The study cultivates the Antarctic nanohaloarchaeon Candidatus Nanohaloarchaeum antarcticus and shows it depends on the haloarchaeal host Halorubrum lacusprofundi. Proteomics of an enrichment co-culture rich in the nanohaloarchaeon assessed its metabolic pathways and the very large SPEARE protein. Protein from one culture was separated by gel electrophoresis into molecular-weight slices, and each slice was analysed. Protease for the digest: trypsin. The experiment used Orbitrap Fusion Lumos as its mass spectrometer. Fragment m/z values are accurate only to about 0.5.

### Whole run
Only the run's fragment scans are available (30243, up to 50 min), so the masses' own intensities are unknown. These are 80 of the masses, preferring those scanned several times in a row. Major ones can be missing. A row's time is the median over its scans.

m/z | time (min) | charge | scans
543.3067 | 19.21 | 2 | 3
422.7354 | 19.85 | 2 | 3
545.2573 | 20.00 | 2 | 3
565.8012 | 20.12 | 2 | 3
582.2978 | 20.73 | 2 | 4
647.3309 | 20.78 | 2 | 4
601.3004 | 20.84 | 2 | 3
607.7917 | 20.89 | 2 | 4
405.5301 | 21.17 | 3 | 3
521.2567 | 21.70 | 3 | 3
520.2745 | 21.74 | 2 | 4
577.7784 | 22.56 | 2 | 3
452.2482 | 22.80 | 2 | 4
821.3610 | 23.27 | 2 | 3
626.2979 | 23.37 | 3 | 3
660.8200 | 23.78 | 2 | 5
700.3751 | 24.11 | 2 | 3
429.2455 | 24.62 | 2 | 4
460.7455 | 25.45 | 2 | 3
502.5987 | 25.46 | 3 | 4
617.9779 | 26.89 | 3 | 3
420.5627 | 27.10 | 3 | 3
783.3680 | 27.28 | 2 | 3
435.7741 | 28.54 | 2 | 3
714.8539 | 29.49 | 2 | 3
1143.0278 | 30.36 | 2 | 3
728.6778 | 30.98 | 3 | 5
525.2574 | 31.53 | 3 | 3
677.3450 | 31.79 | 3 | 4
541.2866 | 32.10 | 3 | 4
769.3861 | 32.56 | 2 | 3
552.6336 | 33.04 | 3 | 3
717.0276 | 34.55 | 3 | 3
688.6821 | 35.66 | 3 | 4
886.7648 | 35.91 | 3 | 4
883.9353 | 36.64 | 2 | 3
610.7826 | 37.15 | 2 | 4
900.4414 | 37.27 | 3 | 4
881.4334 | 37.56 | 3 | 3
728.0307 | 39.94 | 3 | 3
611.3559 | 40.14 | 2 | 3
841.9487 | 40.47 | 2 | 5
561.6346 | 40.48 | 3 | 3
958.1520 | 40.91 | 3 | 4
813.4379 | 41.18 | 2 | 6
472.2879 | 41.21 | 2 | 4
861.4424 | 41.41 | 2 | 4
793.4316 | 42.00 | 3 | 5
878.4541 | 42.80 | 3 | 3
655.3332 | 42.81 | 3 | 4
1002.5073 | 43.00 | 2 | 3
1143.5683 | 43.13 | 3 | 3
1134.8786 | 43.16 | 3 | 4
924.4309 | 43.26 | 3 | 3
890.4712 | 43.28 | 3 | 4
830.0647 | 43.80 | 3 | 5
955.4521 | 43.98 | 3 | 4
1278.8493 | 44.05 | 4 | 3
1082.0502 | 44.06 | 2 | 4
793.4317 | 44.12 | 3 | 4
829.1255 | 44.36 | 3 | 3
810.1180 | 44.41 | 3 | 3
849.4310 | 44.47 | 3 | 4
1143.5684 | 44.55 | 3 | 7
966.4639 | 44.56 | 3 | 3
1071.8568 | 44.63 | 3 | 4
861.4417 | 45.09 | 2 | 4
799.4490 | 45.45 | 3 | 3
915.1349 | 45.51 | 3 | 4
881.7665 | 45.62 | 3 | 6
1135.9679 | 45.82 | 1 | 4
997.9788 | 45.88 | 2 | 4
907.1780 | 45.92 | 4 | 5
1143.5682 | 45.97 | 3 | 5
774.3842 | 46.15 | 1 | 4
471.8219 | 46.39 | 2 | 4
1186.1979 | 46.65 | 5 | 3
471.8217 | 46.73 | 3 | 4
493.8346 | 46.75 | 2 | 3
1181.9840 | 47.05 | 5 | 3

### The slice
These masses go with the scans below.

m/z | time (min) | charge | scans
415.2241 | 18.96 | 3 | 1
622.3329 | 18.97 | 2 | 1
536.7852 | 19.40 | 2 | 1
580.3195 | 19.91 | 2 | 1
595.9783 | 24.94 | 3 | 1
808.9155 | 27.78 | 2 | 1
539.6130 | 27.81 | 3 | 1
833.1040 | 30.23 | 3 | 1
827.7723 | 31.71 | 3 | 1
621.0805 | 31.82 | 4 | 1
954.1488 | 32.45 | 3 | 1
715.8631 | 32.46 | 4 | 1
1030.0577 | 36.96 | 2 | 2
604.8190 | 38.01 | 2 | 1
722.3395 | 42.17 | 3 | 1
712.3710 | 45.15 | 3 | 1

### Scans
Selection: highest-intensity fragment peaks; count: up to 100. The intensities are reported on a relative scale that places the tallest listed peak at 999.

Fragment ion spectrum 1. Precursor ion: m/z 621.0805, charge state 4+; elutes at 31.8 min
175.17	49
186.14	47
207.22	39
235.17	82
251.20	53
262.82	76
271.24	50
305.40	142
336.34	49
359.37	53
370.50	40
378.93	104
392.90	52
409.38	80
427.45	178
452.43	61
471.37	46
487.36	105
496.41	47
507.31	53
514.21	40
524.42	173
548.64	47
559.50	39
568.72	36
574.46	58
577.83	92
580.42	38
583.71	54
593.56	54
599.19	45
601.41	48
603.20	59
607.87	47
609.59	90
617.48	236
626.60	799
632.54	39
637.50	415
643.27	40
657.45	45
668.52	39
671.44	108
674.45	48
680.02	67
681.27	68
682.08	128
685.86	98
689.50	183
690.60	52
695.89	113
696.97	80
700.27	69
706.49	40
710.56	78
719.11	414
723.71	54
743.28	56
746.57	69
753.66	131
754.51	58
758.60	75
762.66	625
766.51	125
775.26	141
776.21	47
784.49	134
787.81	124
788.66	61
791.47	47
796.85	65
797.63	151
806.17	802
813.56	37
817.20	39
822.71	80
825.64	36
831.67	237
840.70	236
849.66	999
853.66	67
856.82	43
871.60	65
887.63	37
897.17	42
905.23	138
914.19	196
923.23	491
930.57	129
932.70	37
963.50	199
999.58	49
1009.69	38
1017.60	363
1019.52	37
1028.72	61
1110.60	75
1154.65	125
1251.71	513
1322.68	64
Proposed peptide: GQKLPIFSSSGQPHSQLAMQIAR - 0.99
Marked peaks:
175.17	y1
186.14	b2
359.37	y3
409.38	b4-H2O
427.45	b4 or b8-H2O²⁺
487.36	y4
496.41	a5
507.31	b5-NH3
524.42	b5
577.83	y10²⁺
601.41	y5-NH3
617.48	y11-H2O²⁺
626.60	y11²⁺
637.50	b6
671.44	y6-H2O
685.86	y19³⁺
689.50	y6
719.11	y13²⁺
753.66	y14-H2O²⁺
762.66	y14²⁺
766.51	b7-H2O
784.49	b7
806.17	y15²⁺
831.67	b16-H2O²⁺
840.70	b16²⁺ or y16-H2O²⁺
849.66	y16²⁺
871.60	b8
897.17	b17²⁺
914.19	y17-H2O²⁺
923.23	y17²⁺
930.57	y8
932.70	b18²⁺
999.58	y9-H2O
1017.60	y9
1154.65	y10
1251.71	y11

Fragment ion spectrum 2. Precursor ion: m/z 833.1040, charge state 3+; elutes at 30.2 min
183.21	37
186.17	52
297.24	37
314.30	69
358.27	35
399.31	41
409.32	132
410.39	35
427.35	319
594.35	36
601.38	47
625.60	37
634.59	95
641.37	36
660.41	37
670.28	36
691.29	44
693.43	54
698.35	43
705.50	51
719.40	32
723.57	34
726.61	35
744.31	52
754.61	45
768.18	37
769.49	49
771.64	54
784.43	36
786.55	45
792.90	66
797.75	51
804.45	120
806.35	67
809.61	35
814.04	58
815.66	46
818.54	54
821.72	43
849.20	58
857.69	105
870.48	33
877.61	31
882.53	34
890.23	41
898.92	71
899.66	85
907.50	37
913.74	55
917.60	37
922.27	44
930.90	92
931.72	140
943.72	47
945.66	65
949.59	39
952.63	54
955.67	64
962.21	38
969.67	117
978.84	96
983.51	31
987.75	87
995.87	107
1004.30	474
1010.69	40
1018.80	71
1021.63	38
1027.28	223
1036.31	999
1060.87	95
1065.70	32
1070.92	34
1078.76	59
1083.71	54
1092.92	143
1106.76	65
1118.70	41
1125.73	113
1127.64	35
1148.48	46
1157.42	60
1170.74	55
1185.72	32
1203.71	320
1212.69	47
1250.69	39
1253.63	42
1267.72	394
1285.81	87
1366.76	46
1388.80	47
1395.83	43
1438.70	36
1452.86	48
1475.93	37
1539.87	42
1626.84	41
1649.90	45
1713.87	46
Compared with scan 1, the neutral mass is about 16.00 Da heavier. The peaks in common include that scan's b2 and b7. Moved by the same mass, divided by the ion's charge: scan 1's y6 to 705.50, y10 to 1170.74, y11 to 1267.72, y15²⁺ to 814.04, y16²⁺ to 857.69.
Proposed peptide: GQKLPIFSSSGQPHSQLAM[Oxidation]QIAR - 0.99
Marked peaks:
186.17	b2
297.24	b3-NH3
314.30	b3
409.32	b4-H2O
427.35	b4
634.59	y11²⁺ or y5
705.50	y6
784.43	b7
814.04	y15²⁺
818.54	y7
857.69	y16²⁺
930.90	y17²⁺
978.84	y18-H2O²⁺
987.75	y18²⁺
1027.28	y19-H2O²⁺
1036.31	y19²⁺
1092.92	y20²⁺
1170.74	y10
1267.72	y11
1395.83	y12
1452.86	y13
1539.87	y14
1626.84	y15
1713.87	y16

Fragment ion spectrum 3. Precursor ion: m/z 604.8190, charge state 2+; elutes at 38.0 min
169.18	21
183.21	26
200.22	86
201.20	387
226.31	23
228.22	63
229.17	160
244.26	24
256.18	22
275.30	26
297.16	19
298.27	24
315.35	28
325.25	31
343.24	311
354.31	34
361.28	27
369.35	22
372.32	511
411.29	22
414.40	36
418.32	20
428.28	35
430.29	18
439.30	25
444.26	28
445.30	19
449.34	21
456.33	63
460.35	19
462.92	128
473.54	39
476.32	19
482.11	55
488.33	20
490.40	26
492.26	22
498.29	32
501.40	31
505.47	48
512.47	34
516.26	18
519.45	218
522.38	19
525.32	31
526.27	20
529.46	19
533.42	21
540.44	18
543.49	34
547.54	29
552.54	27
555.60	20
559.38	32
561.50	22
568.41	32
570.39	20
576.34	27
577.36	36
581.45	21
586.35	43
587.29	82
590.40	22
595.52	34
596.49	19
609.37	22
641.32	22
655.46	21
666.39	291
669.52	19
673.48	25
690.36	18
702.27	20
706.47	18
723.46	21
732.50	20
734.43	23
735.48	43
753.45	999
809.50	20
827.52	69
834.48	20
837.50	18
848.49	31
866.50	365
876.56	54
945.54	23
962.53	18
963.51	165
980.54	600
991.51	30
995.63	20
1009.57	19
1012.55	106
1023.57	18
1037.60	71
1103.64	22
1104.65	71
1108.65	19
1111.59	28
Proposed peptide: DINLSFFPGAK - 0.99
Marked peaks:
200.22	y2-H2O
201.20	a2
229.17	b2
275.30	y3
325.25	b3-H2O
343.24	b3
354.31	y4-H2O
372.32	y4
428.28	a4
439.30	b4-NH3
456.33	b4
519.45	y5
525.32	b5-H2O
666.39	y6
690.36	b6
735.48	y7-H2O
753.45	y7
809.50	a7
837.50	b7
848.49	y8-H2O
866.50	y8
963.51	y9-NH3 or a9
980.54	y9
991.51	b9

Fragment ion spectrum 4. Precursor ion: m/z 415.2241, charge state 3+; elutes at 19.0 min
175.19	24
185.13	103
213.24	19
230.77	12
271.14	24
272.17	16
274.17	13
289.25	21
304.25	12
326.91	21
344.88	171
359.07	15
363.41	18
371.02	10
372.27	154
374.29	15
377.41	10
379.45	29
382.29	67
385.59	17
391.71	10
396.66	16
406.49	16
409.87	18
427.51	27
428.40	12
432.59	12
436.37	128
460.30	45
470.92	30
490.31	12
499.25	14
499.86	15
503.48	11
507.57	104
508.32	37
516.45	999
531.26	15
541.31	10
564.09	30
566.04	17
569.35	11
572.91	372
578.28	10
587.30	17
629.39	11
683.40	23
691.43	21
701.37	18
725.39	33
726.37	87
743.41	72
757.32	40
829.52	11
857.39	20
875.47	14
Proposed peptide: VIC[Carbamidomethyl]KPADRER - 0.99
Marked peaks:
175.19	y1
185.13	a2
344.88	y8³⁺
372.27	y6²⁺
382.29	y9³⁺
436.37	y7²⁺
460.30	y3
470.92	b8²⁺
507.57	y8-H2O²⁺
516.45	y8²⁺
572.91	y9²⁺
725.39	y6-H2O
726.37	y6-NH3
743.41	y6

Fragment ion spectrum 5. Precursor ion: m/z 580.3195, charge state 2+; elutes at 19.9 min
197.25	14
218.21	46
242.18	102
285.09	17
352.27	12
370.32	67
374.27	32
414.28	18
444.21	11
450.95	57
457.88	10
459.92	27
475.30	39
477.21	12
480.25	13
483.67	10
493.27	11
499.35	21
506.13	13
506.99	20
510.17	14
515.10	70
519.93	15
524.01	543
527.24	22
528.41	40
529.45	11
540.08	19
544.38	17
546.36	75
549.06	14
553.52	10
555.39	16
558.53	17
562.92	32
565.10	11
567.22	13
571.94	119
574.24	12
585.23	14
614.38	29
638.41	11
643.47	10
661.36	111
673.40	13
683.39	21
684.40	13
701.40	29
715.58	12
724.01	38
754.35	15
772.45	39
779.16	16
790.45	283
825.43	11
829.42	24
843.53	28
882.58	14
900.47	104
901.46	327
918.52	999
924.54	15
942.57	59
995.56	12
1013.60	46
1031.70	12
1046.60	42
Proposed peptide: IKQEDATGVAK - 0.99
Marked peaks:
218.21	y2
242.18	b2
370.32	b3
374.27	y4
459.92	y9²⁺
475.30	y5
499.35	b4
524.01	y10²⁺
528.41	y6-H2O
529.45	y6-H2O+i
546.36	y6
614.38	b5
661.36	y7
772.45	y8-H2O
790.45	y8
843.53	b8
900.47	y9-H2O
901.46	y9-NH3
918.52	y9
942.57	b9
1013.60	b10
1046.60	y10

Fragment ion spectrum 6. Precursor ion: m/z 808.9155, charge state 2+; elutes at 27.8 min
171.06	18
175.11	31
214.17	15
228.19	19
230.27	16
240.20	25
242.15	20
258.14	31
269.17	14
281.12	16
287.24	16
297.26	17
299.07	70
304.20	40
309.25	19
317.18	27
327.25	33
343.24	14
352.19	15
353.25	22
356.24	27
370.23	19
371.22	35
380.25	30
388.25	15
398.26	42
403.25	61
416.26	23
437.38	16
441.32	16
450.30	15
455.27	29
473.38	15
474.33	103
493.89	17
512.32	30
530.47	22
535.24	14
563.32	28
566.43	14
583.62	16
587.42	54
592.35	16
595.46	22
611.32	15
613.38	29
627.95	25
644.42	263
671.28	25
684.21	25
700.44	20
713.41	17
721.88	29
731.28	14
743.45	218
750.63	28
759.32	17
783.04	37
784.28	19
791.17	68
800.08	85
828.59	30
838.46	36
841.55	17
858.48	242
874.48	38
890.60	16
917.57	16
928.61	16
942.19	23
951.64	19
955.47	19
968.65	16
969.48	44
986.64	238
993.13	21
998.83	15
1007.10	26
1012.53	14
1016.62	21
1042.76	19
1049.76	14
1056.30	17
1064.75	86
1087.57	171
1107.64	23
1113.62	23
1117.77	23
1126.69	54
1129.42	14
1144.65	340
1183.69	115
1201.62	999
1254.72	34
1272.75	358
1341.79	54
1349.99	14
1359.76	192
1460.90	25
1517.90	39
Proposed peptide: VGTSAGGTQDVGLAVER - 0.99
Marked peaks:
175.11	y1
240.20	b3-H2O
258.14	b3
304.20	y2
317.18	a4
327.25	b4-H2O
398.26	b5-H2O
403.25	y3
416.26	b5
455.27	b6-H2O
474.33	y4
512.32	b7-H2O
587.42	y5
613.38	b8-H2O
644.42	y6
743.45	y7
800.08	prec-H2O²⁺
858.48	y8
874.48	b10
969.48	y9-NH3
986.64	y9
1087.57	y10
1144.65	y11
1183.69	y12-H2O
1201.62	y12
1254.72	y13-H2O
1272.75	y13
1341.79	y14-H2O
1359.76	y14
1460.90	y15
1517.90	y16

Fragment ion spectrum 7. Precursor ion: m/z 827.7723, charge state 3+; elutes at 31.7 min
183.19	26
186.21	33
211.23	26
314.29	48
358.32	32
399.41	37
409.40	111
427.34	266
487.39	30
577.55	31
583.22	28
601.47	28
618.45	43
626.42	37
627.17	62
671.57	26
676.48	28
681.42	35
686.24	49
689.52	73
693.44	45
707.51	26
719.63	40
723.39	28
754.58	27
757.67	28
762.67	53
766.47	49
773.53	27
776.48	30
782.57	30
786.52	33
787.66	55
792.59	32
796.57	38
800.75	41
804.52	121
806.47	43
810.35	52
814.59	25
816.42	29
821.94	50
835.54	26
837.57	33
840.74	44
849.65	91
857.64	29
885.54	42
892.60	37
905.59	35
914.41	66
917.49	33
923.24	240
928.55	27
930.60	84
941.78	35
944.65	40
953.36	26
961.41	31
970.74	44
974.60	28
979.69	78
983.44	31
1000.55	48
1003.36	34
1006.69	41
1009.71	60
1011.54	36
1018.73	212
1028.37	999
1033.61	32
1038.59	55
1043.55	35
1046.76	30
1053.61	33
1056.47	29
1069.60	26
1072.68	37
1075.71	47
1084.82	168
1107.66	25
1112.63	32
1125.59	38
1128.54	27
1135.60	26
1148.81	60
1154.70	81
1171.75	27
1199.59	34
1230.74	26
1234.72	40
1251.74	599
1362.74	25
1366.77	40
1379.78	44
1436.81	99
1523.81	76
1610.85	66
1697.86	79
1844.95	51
Same neutral mass as scan 1, in a different charge state and at about the same time. The peaks in common include scan 1's y4, y6, y8, y10, y11, y11²⁺, y16²⁺ and y17²⁺.
Proposed peptide: GQKLPIFSSSGQPHSQLAMQIAR - 0.99
Marked peaks:
186.21	b2
314.29	b3
409.40	b4-H2O
427.34	b4
487.39	y4
618.45	y5
626.42	y11²⁺
689.52	y6
776.48	b15²⁺
849.65	y16²⁺
923.24	y17²⁺
930.60	y8
979.69	y18²⁺
1000.55	y9-NH3
1028.37	y19²⁺
1084.82	y20²⁺
1148.81	y21²⁺
1154.70	y10
1230.74	b12
1234.72	y11-NH3
1251.74	y11
1379.78	y12
1436.81	y13
1523.81	y14
1610.85	y15
1697.86	y16
1844.95	y17

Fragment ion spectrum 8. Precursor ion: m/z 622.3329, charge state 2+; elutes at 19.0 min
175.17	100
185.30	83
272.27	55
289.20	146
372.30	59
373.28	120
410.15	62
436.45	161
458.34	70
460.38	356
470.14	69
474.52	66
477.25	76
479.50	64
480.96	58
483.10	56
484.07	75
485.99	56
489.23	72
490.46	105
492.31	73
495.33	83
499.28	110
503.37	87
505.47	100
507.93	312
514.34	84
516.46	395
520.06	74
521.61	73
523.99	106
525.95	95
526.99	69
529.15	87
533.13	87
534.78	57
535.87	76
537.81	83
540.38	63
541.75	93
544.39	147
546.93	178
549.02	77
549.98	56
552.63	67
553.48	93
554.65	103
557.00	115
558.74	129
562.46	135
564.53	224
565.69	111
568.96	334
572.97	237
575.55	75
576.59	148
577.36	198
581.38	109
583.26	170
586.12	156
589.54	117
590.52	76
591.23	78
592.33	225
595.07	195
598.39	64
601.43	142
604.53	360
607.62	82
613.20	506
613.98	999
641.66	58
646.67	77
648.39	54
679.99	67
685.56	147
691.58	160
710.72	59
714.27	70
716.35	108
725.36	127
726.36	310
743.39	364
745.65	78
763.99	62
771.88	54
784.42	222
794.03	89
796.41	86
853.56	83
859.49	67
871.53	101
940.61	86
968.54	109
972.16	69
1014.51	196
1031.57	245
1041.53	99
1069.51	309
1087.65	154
The same neutral mass as scan 4, in a different charge state and at about the same time. Recurring here: scan 4's y1, y3, y6, y6²⁺, y7²⁺, y8²⁺ and y9²⁺.
Proposed peptide: VIC[Carbamidomethyl]KPADRER - 0.99
Marked peaks:
175.17	y1
372.30	y6²⁺
373.28	b3
436.45	y7²⁺
460.38	y3
516.46	y8²⁺
572.97	y9²⁺
581.38	b5-NH3
598.39	b5
613.20	prec-H2O²⁺
725.36	y6-H2O
726.36	y6-NH3
743.39	y6
784.42	b7
871.53	y7
940.61	b8
1014.51	y8-NH3
1031.57	y8
1041.53	a9
1069.51	b9

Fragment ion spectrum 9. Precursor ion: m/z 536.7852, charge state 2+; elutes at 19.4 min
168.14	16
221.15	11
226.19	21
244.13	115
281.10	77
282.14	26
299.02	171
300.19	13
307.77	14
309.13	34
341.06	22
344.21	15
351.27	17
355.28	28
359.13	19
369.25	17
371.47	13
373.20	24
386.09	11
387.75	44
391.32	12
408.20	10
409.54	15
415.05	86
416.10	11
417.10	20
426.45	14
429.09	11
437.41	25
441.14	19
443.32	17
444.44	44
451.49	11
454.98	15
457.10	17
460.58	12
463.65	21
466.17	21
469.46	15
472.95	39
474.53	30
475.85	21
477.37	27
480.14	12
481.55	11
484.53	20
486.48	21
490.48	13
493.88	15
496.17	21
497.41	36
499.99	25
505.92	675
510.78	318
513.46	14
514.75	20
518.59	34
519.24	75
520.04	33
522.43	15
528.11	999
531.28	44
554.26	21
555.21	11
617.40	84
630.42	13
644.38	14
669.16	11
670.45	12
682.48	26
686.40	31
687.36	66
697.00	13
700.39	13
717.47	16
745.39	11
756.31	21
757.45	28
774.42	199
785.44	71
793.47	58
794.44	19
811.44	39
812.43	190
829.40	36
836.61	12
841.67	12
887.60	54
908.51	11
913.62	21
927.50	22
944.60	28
Proposed peptide: QGISGEKEPK - 0.99
Marked peaks:
226.19	y2-H2O
244.13	y2
281.10	b3-H2O
299.02	b3
355.28	y3-H2O
373.20	y3
387.75	y7²⁺
528.11	prec-H2O²⁺
554.26	b6-H2O
687.36	y6
756.31	y7-H2O
757.45	y7-NH3
774.42	y7
811.44	b8-H2O
812.43	b8-NH3
829.40	b8
887.60	y8
927.50	y9-NH3
944.60	y9

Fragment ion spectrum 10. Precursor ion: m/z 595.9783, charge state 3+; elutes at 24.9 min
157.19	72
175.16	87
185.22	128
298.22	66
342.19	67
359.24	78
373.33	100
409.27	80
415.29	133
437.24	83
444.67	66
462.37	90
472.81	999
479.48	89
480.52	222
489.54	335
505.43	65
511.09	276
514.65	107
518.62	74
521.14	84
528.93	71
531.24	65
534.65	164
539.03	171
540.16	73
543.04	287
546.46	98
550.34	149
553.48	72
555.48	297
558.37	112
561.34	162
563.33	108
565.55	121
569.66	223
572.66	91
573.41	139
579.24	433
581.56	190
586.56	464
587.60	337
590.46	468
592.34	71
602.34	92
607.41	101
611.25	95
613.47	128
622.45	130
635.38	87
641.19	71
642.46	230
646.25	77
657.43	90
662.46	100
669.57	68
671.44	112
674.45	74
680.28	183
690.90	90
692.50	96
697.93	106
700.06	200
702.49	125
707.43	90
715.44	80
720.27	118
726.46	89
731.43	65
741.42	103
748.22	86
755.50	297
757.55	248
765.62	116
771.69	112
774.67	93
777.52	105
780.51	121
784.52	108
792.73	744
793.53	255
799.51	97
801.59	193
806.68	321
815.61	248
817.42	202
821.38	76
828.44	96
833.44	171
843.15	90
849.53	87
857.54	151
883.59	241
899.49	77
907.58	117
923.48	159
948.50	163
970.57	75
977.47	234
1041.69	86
Proposed peptide: ALADGDREAAAATLRER - 0.95
Marked peaks:
175.16	y1
185.22	b2
472.81	y13³⁺
573.41	y4
607.41	b13²⁺
622.45	y11²⁺
674.45	y5
801.59	y15²⁺
806.68	b16²⁺
828.44	b8
899.49	b9
970.57	b10

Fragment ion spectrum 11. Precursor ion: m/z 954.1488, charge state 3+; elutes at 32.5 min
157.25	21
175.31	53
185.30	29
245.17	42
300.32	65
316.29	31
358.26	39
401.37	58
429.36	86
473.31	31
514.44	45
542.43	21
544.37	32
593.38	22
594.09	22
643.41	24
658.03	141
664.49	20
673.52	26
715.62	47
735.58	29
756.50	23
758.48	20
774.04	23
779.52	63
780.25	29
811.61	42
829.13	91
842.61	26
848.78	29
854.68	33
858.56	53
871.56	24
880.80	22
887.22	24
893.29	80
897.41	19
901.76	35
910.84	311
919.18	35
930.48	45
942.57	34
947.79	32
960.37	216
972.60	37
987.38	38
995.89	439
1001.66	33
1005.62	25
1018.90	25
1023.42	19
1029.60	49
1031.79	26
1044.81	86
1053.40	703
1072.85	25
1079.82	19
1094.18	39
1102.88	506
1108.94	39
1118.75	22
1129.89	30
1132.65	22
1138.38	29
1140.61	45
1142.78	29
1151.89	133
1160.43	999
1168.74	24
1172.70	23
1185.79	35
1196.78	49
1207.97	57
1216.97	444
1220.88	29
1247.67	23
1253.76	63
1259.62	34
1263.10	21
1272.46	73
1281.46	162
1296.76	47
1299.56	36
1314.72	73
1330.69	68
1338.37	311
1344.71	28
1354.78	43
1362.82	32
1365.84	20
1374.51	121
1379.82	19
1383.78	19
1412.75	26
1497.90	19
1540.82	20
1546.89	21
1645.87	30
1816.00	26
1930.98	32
Proposed peptide: LADELDVDAVYVKDEGRNPTGTVLDR - 0.99
Marked peaks:
175.31	y1
185.30	b2
300.32	b3
429.36	b4
542.43	b5
658.03	y12²⁺
715.62	y13²⁺
756.50	b7
779.52	y14²⁺
829.13	y15²⁺
858.56	y8
871.56	b8
910.84	y16²⁺
942.57	b9
960.37	y17²⁺
972.60	y9
995.89	y18²⁺
1053.40	y19²⁺
1102.88	y20²⁺
1129.89	b21²⁺
1160.43	y21²⁺
1168.74	y11-NH3
1185.79	y11
1216.97	y22²⁺
1281.46	y23²⁺
1296.76	y12-H2O
1314.72	y12
1338.37	y24²⁺
1374.51	y25²⁺
1546.89	b14

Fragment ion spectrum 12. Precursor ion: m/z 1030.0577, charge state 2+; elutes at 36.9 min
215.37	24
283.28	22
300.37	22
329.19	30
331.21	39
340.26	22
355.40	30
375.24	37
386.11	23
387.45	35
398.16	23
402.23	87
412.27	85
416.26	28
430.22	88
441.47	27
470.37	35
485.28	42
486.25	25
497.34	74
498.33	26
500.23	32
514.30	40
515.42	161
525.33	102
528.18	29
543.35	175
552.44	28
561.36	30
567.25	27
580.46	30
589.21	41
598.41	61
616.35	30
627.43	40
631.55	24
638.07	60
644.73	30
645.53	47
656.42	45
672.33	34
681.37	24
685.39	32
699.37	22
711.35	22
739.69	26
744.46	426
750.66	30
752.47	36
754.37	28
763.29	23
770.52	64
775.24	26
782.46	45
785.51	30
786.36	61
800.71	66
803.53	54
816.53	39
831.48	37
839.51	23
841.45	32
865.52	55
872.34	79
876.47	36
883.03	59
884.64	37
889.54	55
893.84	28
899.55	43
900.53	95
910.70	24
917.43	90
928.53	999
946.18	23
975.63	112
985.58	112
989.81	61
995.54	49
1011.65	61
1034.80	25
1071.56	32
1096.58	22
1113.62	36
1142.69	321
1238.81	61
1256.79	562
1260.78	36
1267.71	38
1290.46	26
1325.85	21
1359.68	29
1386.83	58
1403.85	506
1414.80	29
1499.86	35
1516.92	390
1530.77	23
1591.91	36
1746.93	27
Proposed peptide: ITGDGVLFNITPSPGASTALK - 0.99
Marked peaks:
331.21	y3
416.26	a5
515.42	y11²⁺ or a6
525.33	b6-H2O
543.35	b6
656.42	b7
744.46	y8
785.51	b8-H2O
803.53	b8
831.48	y9
889.54	a9
899.55	b9-H2O
900.53	b9-NH3
917.43	b9
928.53	y10
1011.65	y11-H2O
1113.62	b11-H2O
1142.69	y12
1238.81	y13-H2O
1256.79	y13
1386.83	y14-NH3
1403.85	y14
1499.86	y15-NH3
1516.92	y15

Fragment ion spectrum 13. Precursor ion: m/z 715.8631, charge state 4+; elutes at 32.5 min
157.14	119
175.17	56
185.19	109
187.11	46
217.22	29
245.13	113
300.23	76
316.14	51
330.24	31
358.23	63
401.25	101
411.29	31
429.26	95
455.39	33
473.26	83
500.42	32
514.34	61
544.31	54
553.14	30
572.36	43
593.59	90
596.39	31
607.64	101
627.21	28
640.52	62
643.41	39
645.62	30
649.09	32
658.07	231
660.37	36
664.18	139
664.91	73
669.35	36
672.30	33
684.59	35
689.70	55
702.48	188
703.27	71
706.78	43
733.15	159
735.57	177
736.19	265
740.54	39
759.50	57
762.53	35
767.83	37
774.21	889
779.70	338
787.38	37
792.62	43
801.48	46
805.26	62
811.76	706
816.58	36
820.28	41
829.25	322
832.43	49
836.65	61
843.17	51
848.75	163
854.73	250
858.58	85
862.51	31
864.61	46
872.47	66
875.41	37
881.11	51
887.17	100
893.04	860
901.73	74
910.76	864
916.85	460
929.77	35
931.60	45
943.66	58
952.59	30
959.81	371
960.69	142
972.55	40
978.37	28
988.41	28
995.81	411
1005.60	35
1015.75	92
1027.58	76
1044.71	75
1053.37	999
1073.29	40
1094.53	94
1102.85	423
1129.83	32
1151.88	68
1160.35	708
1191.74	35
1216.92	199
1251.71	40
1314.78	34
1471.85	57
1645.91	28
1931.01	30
Same neutral mass as scan 11, in a different charge state and at about the same time. Recurring here: scan 11's y14²⁺, y15²⁺, y16²⁺, y18²⁺, y19²⁺, y20²⁺, y21²⁺ and y22²⁺.
Proposed peptide: LADELDVDAVYVKDEGRNPTGTVLDR - 0.99
Marked peaks:
157.14	a2 or y1-H2O
175.17	y1
185.19	b2
300.23	b3
401.25	a4
411.29	b4-H2O
429.26	b4
593.59	y11²⁺
607.64	y16³⁺
658.07	y12²⁺ or y18-H2O³⁺
660.37	y6
664.18	y18³⁺
702.48	y19³⁺
735.57	y20³⁺
774.21	b14²⁺
779.70	y14²⁺
811.76	y22³⁺
829.25	y15²⁺
854.73	y23³⁺
858.58	y8
887.17	y24-H2O³⁺ or y24-NH3³⁺
893.04	y24³⁺
910.76	y16²⁺
916.85	y25³⁺
959.81	y17²⁺
972.55	y9
995.81	y18²⁺
1053.37	y19²⁺
1102.85	y20²⁺
1129.83	b21²⁺
1160.35	y21²⁺
1216.92	y22²⁺
1314.78	y12

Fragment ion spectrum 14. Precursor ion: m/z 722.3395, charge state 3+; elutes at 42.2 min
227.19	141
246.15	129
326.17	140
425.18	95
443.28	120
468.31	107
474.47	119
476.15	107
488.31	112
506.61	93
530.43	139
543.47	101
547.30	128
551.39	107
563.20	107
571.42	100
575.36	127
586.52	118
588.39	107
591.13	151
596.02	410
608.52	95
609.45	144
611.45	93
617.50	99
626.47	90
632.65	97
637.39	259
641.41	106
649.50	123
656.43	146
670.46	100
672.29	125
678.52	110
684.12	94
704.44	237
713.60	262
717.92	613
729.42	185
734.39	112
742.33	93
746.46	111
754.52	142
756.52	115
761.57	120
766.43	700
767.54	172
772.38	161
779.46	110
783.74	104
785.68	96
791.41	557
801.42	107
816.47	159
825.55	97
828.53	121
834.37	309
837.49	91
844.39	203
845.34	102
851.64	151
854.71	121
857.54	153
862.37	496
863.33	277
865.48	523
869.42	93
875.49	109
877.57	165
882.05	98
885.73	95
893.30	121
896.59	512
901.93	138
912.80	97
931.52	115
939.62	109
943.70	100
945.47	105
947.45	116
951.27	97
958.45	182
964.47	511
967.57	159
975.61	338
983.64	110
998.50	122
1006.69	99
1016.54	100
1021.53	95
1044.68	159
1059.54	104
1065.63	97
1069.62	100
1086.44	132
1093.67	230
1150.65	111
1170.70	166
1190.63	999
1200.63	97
Proposed peptide: NMDDVTDALPEVVEYVEAR - 0.99
Marked peaks:
246.15	b2 or y2
476.15	b4
488.31	b9²⁺
547.30	y9²⁺ or a5
575.36	b5
596.02	y10²⁺
637.39	y5
766.43	y6
767.54	y6+i
791.41	b7
834.37	a8
844.39	b8-H2O
862.37	b8
863.33	b8+i
865.48	y7
964.47	y8
1093.67	y9
1190.63	y10

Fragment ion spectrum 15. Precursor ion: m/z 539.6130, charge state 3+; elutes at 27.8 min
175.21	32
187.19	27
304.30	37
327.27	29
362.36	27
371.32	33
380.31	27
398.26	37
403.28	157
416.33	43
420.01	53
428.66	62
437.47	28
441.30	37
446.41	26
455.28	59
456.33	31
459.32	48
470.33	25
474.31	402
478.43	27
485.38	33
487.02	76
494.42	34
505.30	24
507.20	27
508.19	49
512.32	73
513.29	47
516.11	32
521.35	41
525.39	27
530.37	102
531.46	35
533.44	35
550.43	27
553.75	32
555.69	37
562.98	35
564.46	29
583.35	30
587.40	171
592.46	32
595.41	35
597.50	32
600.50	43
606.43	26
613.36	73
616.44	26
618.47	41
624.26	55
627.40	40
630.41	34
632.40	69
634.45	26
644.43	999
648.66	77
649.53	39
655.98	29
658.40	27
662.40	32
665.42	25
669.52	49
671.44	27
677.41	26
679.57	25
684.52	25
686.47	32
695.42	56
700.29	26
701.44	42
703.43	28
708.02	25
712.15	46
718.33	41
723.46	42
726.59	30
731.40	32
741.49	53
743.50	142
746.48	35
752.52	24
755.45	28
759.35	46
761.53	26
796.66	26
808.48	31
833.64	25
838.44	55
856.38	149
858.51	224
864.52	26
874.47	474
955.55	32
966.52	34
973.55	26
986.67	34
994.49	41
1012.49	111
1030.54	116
The same neutral mass as scan 6, at another charge and at about the same time. Shared peaks include scan 6's y2, y3, y4, y5, y6, y7, y8 and y9.
Proposed peptide: VGTSAGGTQDVGLAVER - 0.99
Marked peaks:
175.21	y1
304.30	y2
398.26	b5-H2O
403.28	y3
416.33	b5
455.28	b6-H2O
474.31	y4
512.32	b7-H2O
530.37	b7
531.46	b7+i
587.40	y5
644.43	y6
743.50	y7
856.38	b10-H2O
858.51	y8
874.47	b10
973.55	b11
986.67	y9
1012.49	b12-H2O
1030.54	b12

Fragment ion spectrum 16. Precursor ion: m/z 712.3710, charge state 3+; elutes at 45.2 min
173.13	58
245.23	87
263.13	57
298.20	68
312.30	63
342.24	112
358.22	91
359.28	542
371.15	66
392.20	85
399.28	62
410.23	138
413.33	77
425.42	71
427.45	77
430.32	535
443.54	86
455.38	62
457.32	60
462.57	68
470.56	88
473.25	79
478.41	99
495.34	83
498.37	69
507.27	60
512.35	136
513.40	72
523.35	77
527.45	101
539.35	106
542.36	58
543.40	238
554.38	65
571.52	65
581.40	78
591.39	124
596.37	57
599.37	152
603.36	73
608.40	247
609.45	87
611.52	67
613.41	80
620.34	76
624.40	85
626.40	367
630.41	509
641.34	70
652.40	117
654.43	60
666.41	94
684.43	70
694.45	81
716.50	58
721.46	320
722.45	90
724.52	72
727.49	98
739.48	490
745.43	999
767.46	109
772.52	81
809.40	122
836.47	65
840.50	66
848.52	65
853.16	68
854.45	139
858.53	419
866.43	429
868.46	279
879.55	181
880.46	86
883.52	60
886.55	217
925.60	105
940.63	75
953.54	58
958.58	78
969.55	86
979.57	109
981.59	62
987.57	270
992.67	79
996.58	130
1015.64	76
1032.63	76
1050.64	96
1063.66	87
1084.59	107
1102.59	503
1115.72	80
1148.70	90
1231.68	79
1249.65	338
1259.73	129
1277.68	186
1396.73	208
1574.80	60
Proposed peptide: QVSPTIIFFDELDSLAPSR - 0.99
Marked peaks:
245.23	y2-NH3
298.20	b3-NH3
342.24	y3-NH3
359.28	y3
413.33	y4-NH3
430.32	y4
495.34	b5-H2O
543.40	y5
608.40	b6-H2O
609.45	b6-H2O+i
613.41	y6-NH3
626.40	b6
630.41	y6
721.46	b7-H2O
727.49	y7-H2O
739.48	b7
745.43	y7
840.50	y8-H2O
858.53	y8
868.46	b8-H2O
886.55	b8
969.55	y9-H2O
987.57	y9
1015.64	b9-H2O
1084.59	y10-H2O
1102.59	y10
1148.70	b10
1231.68	y11-H2O
1249.65	y11
1277.68	b11
1396.73	y12
1574.80	b14-H2O

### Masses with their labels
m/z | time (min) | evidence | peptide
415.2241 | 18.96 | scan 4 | VIC[Carbamidomethyl]KPADRER
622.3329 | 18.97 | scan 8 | VIC[Carbamidomethyl]KPADRER
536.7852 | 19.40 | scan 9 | QGISGEKEPK
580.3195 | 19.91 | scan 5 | IKQEDATGVAK
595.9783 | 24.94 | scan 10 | ALADGDREAAAATLRER
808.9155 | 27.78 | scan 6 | VGTSAGGTQDVGLAVER
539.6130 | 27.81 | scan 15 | VGTSAGGTQDVGLAVER
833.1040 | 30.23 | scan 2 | GQKLPIFSSSGQPHSQLAM[Oxidation]QIAR
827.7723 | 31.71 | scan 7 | GQKLPIFSSSGQPHSQLAMQIAR
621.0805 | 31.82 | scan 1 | GQKLPIFSSSGQPHSQLAMQIAR
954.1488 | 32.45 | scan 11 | LADELDVDAVYVKDEGRNPTGTVLDR
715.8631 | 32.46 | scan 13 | LADELDVDAVYVKDEGRNPTGTVLDR
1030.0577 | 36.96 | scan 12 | ITGDGVLFNITPSPGASTALK
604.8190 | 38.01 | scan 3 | DINLSFFPGAK
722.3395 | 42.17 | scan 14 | NMDDVTDALPEVVEYVEAR
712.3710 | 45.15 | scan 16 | QVSPTIIFFDELDSLAPSR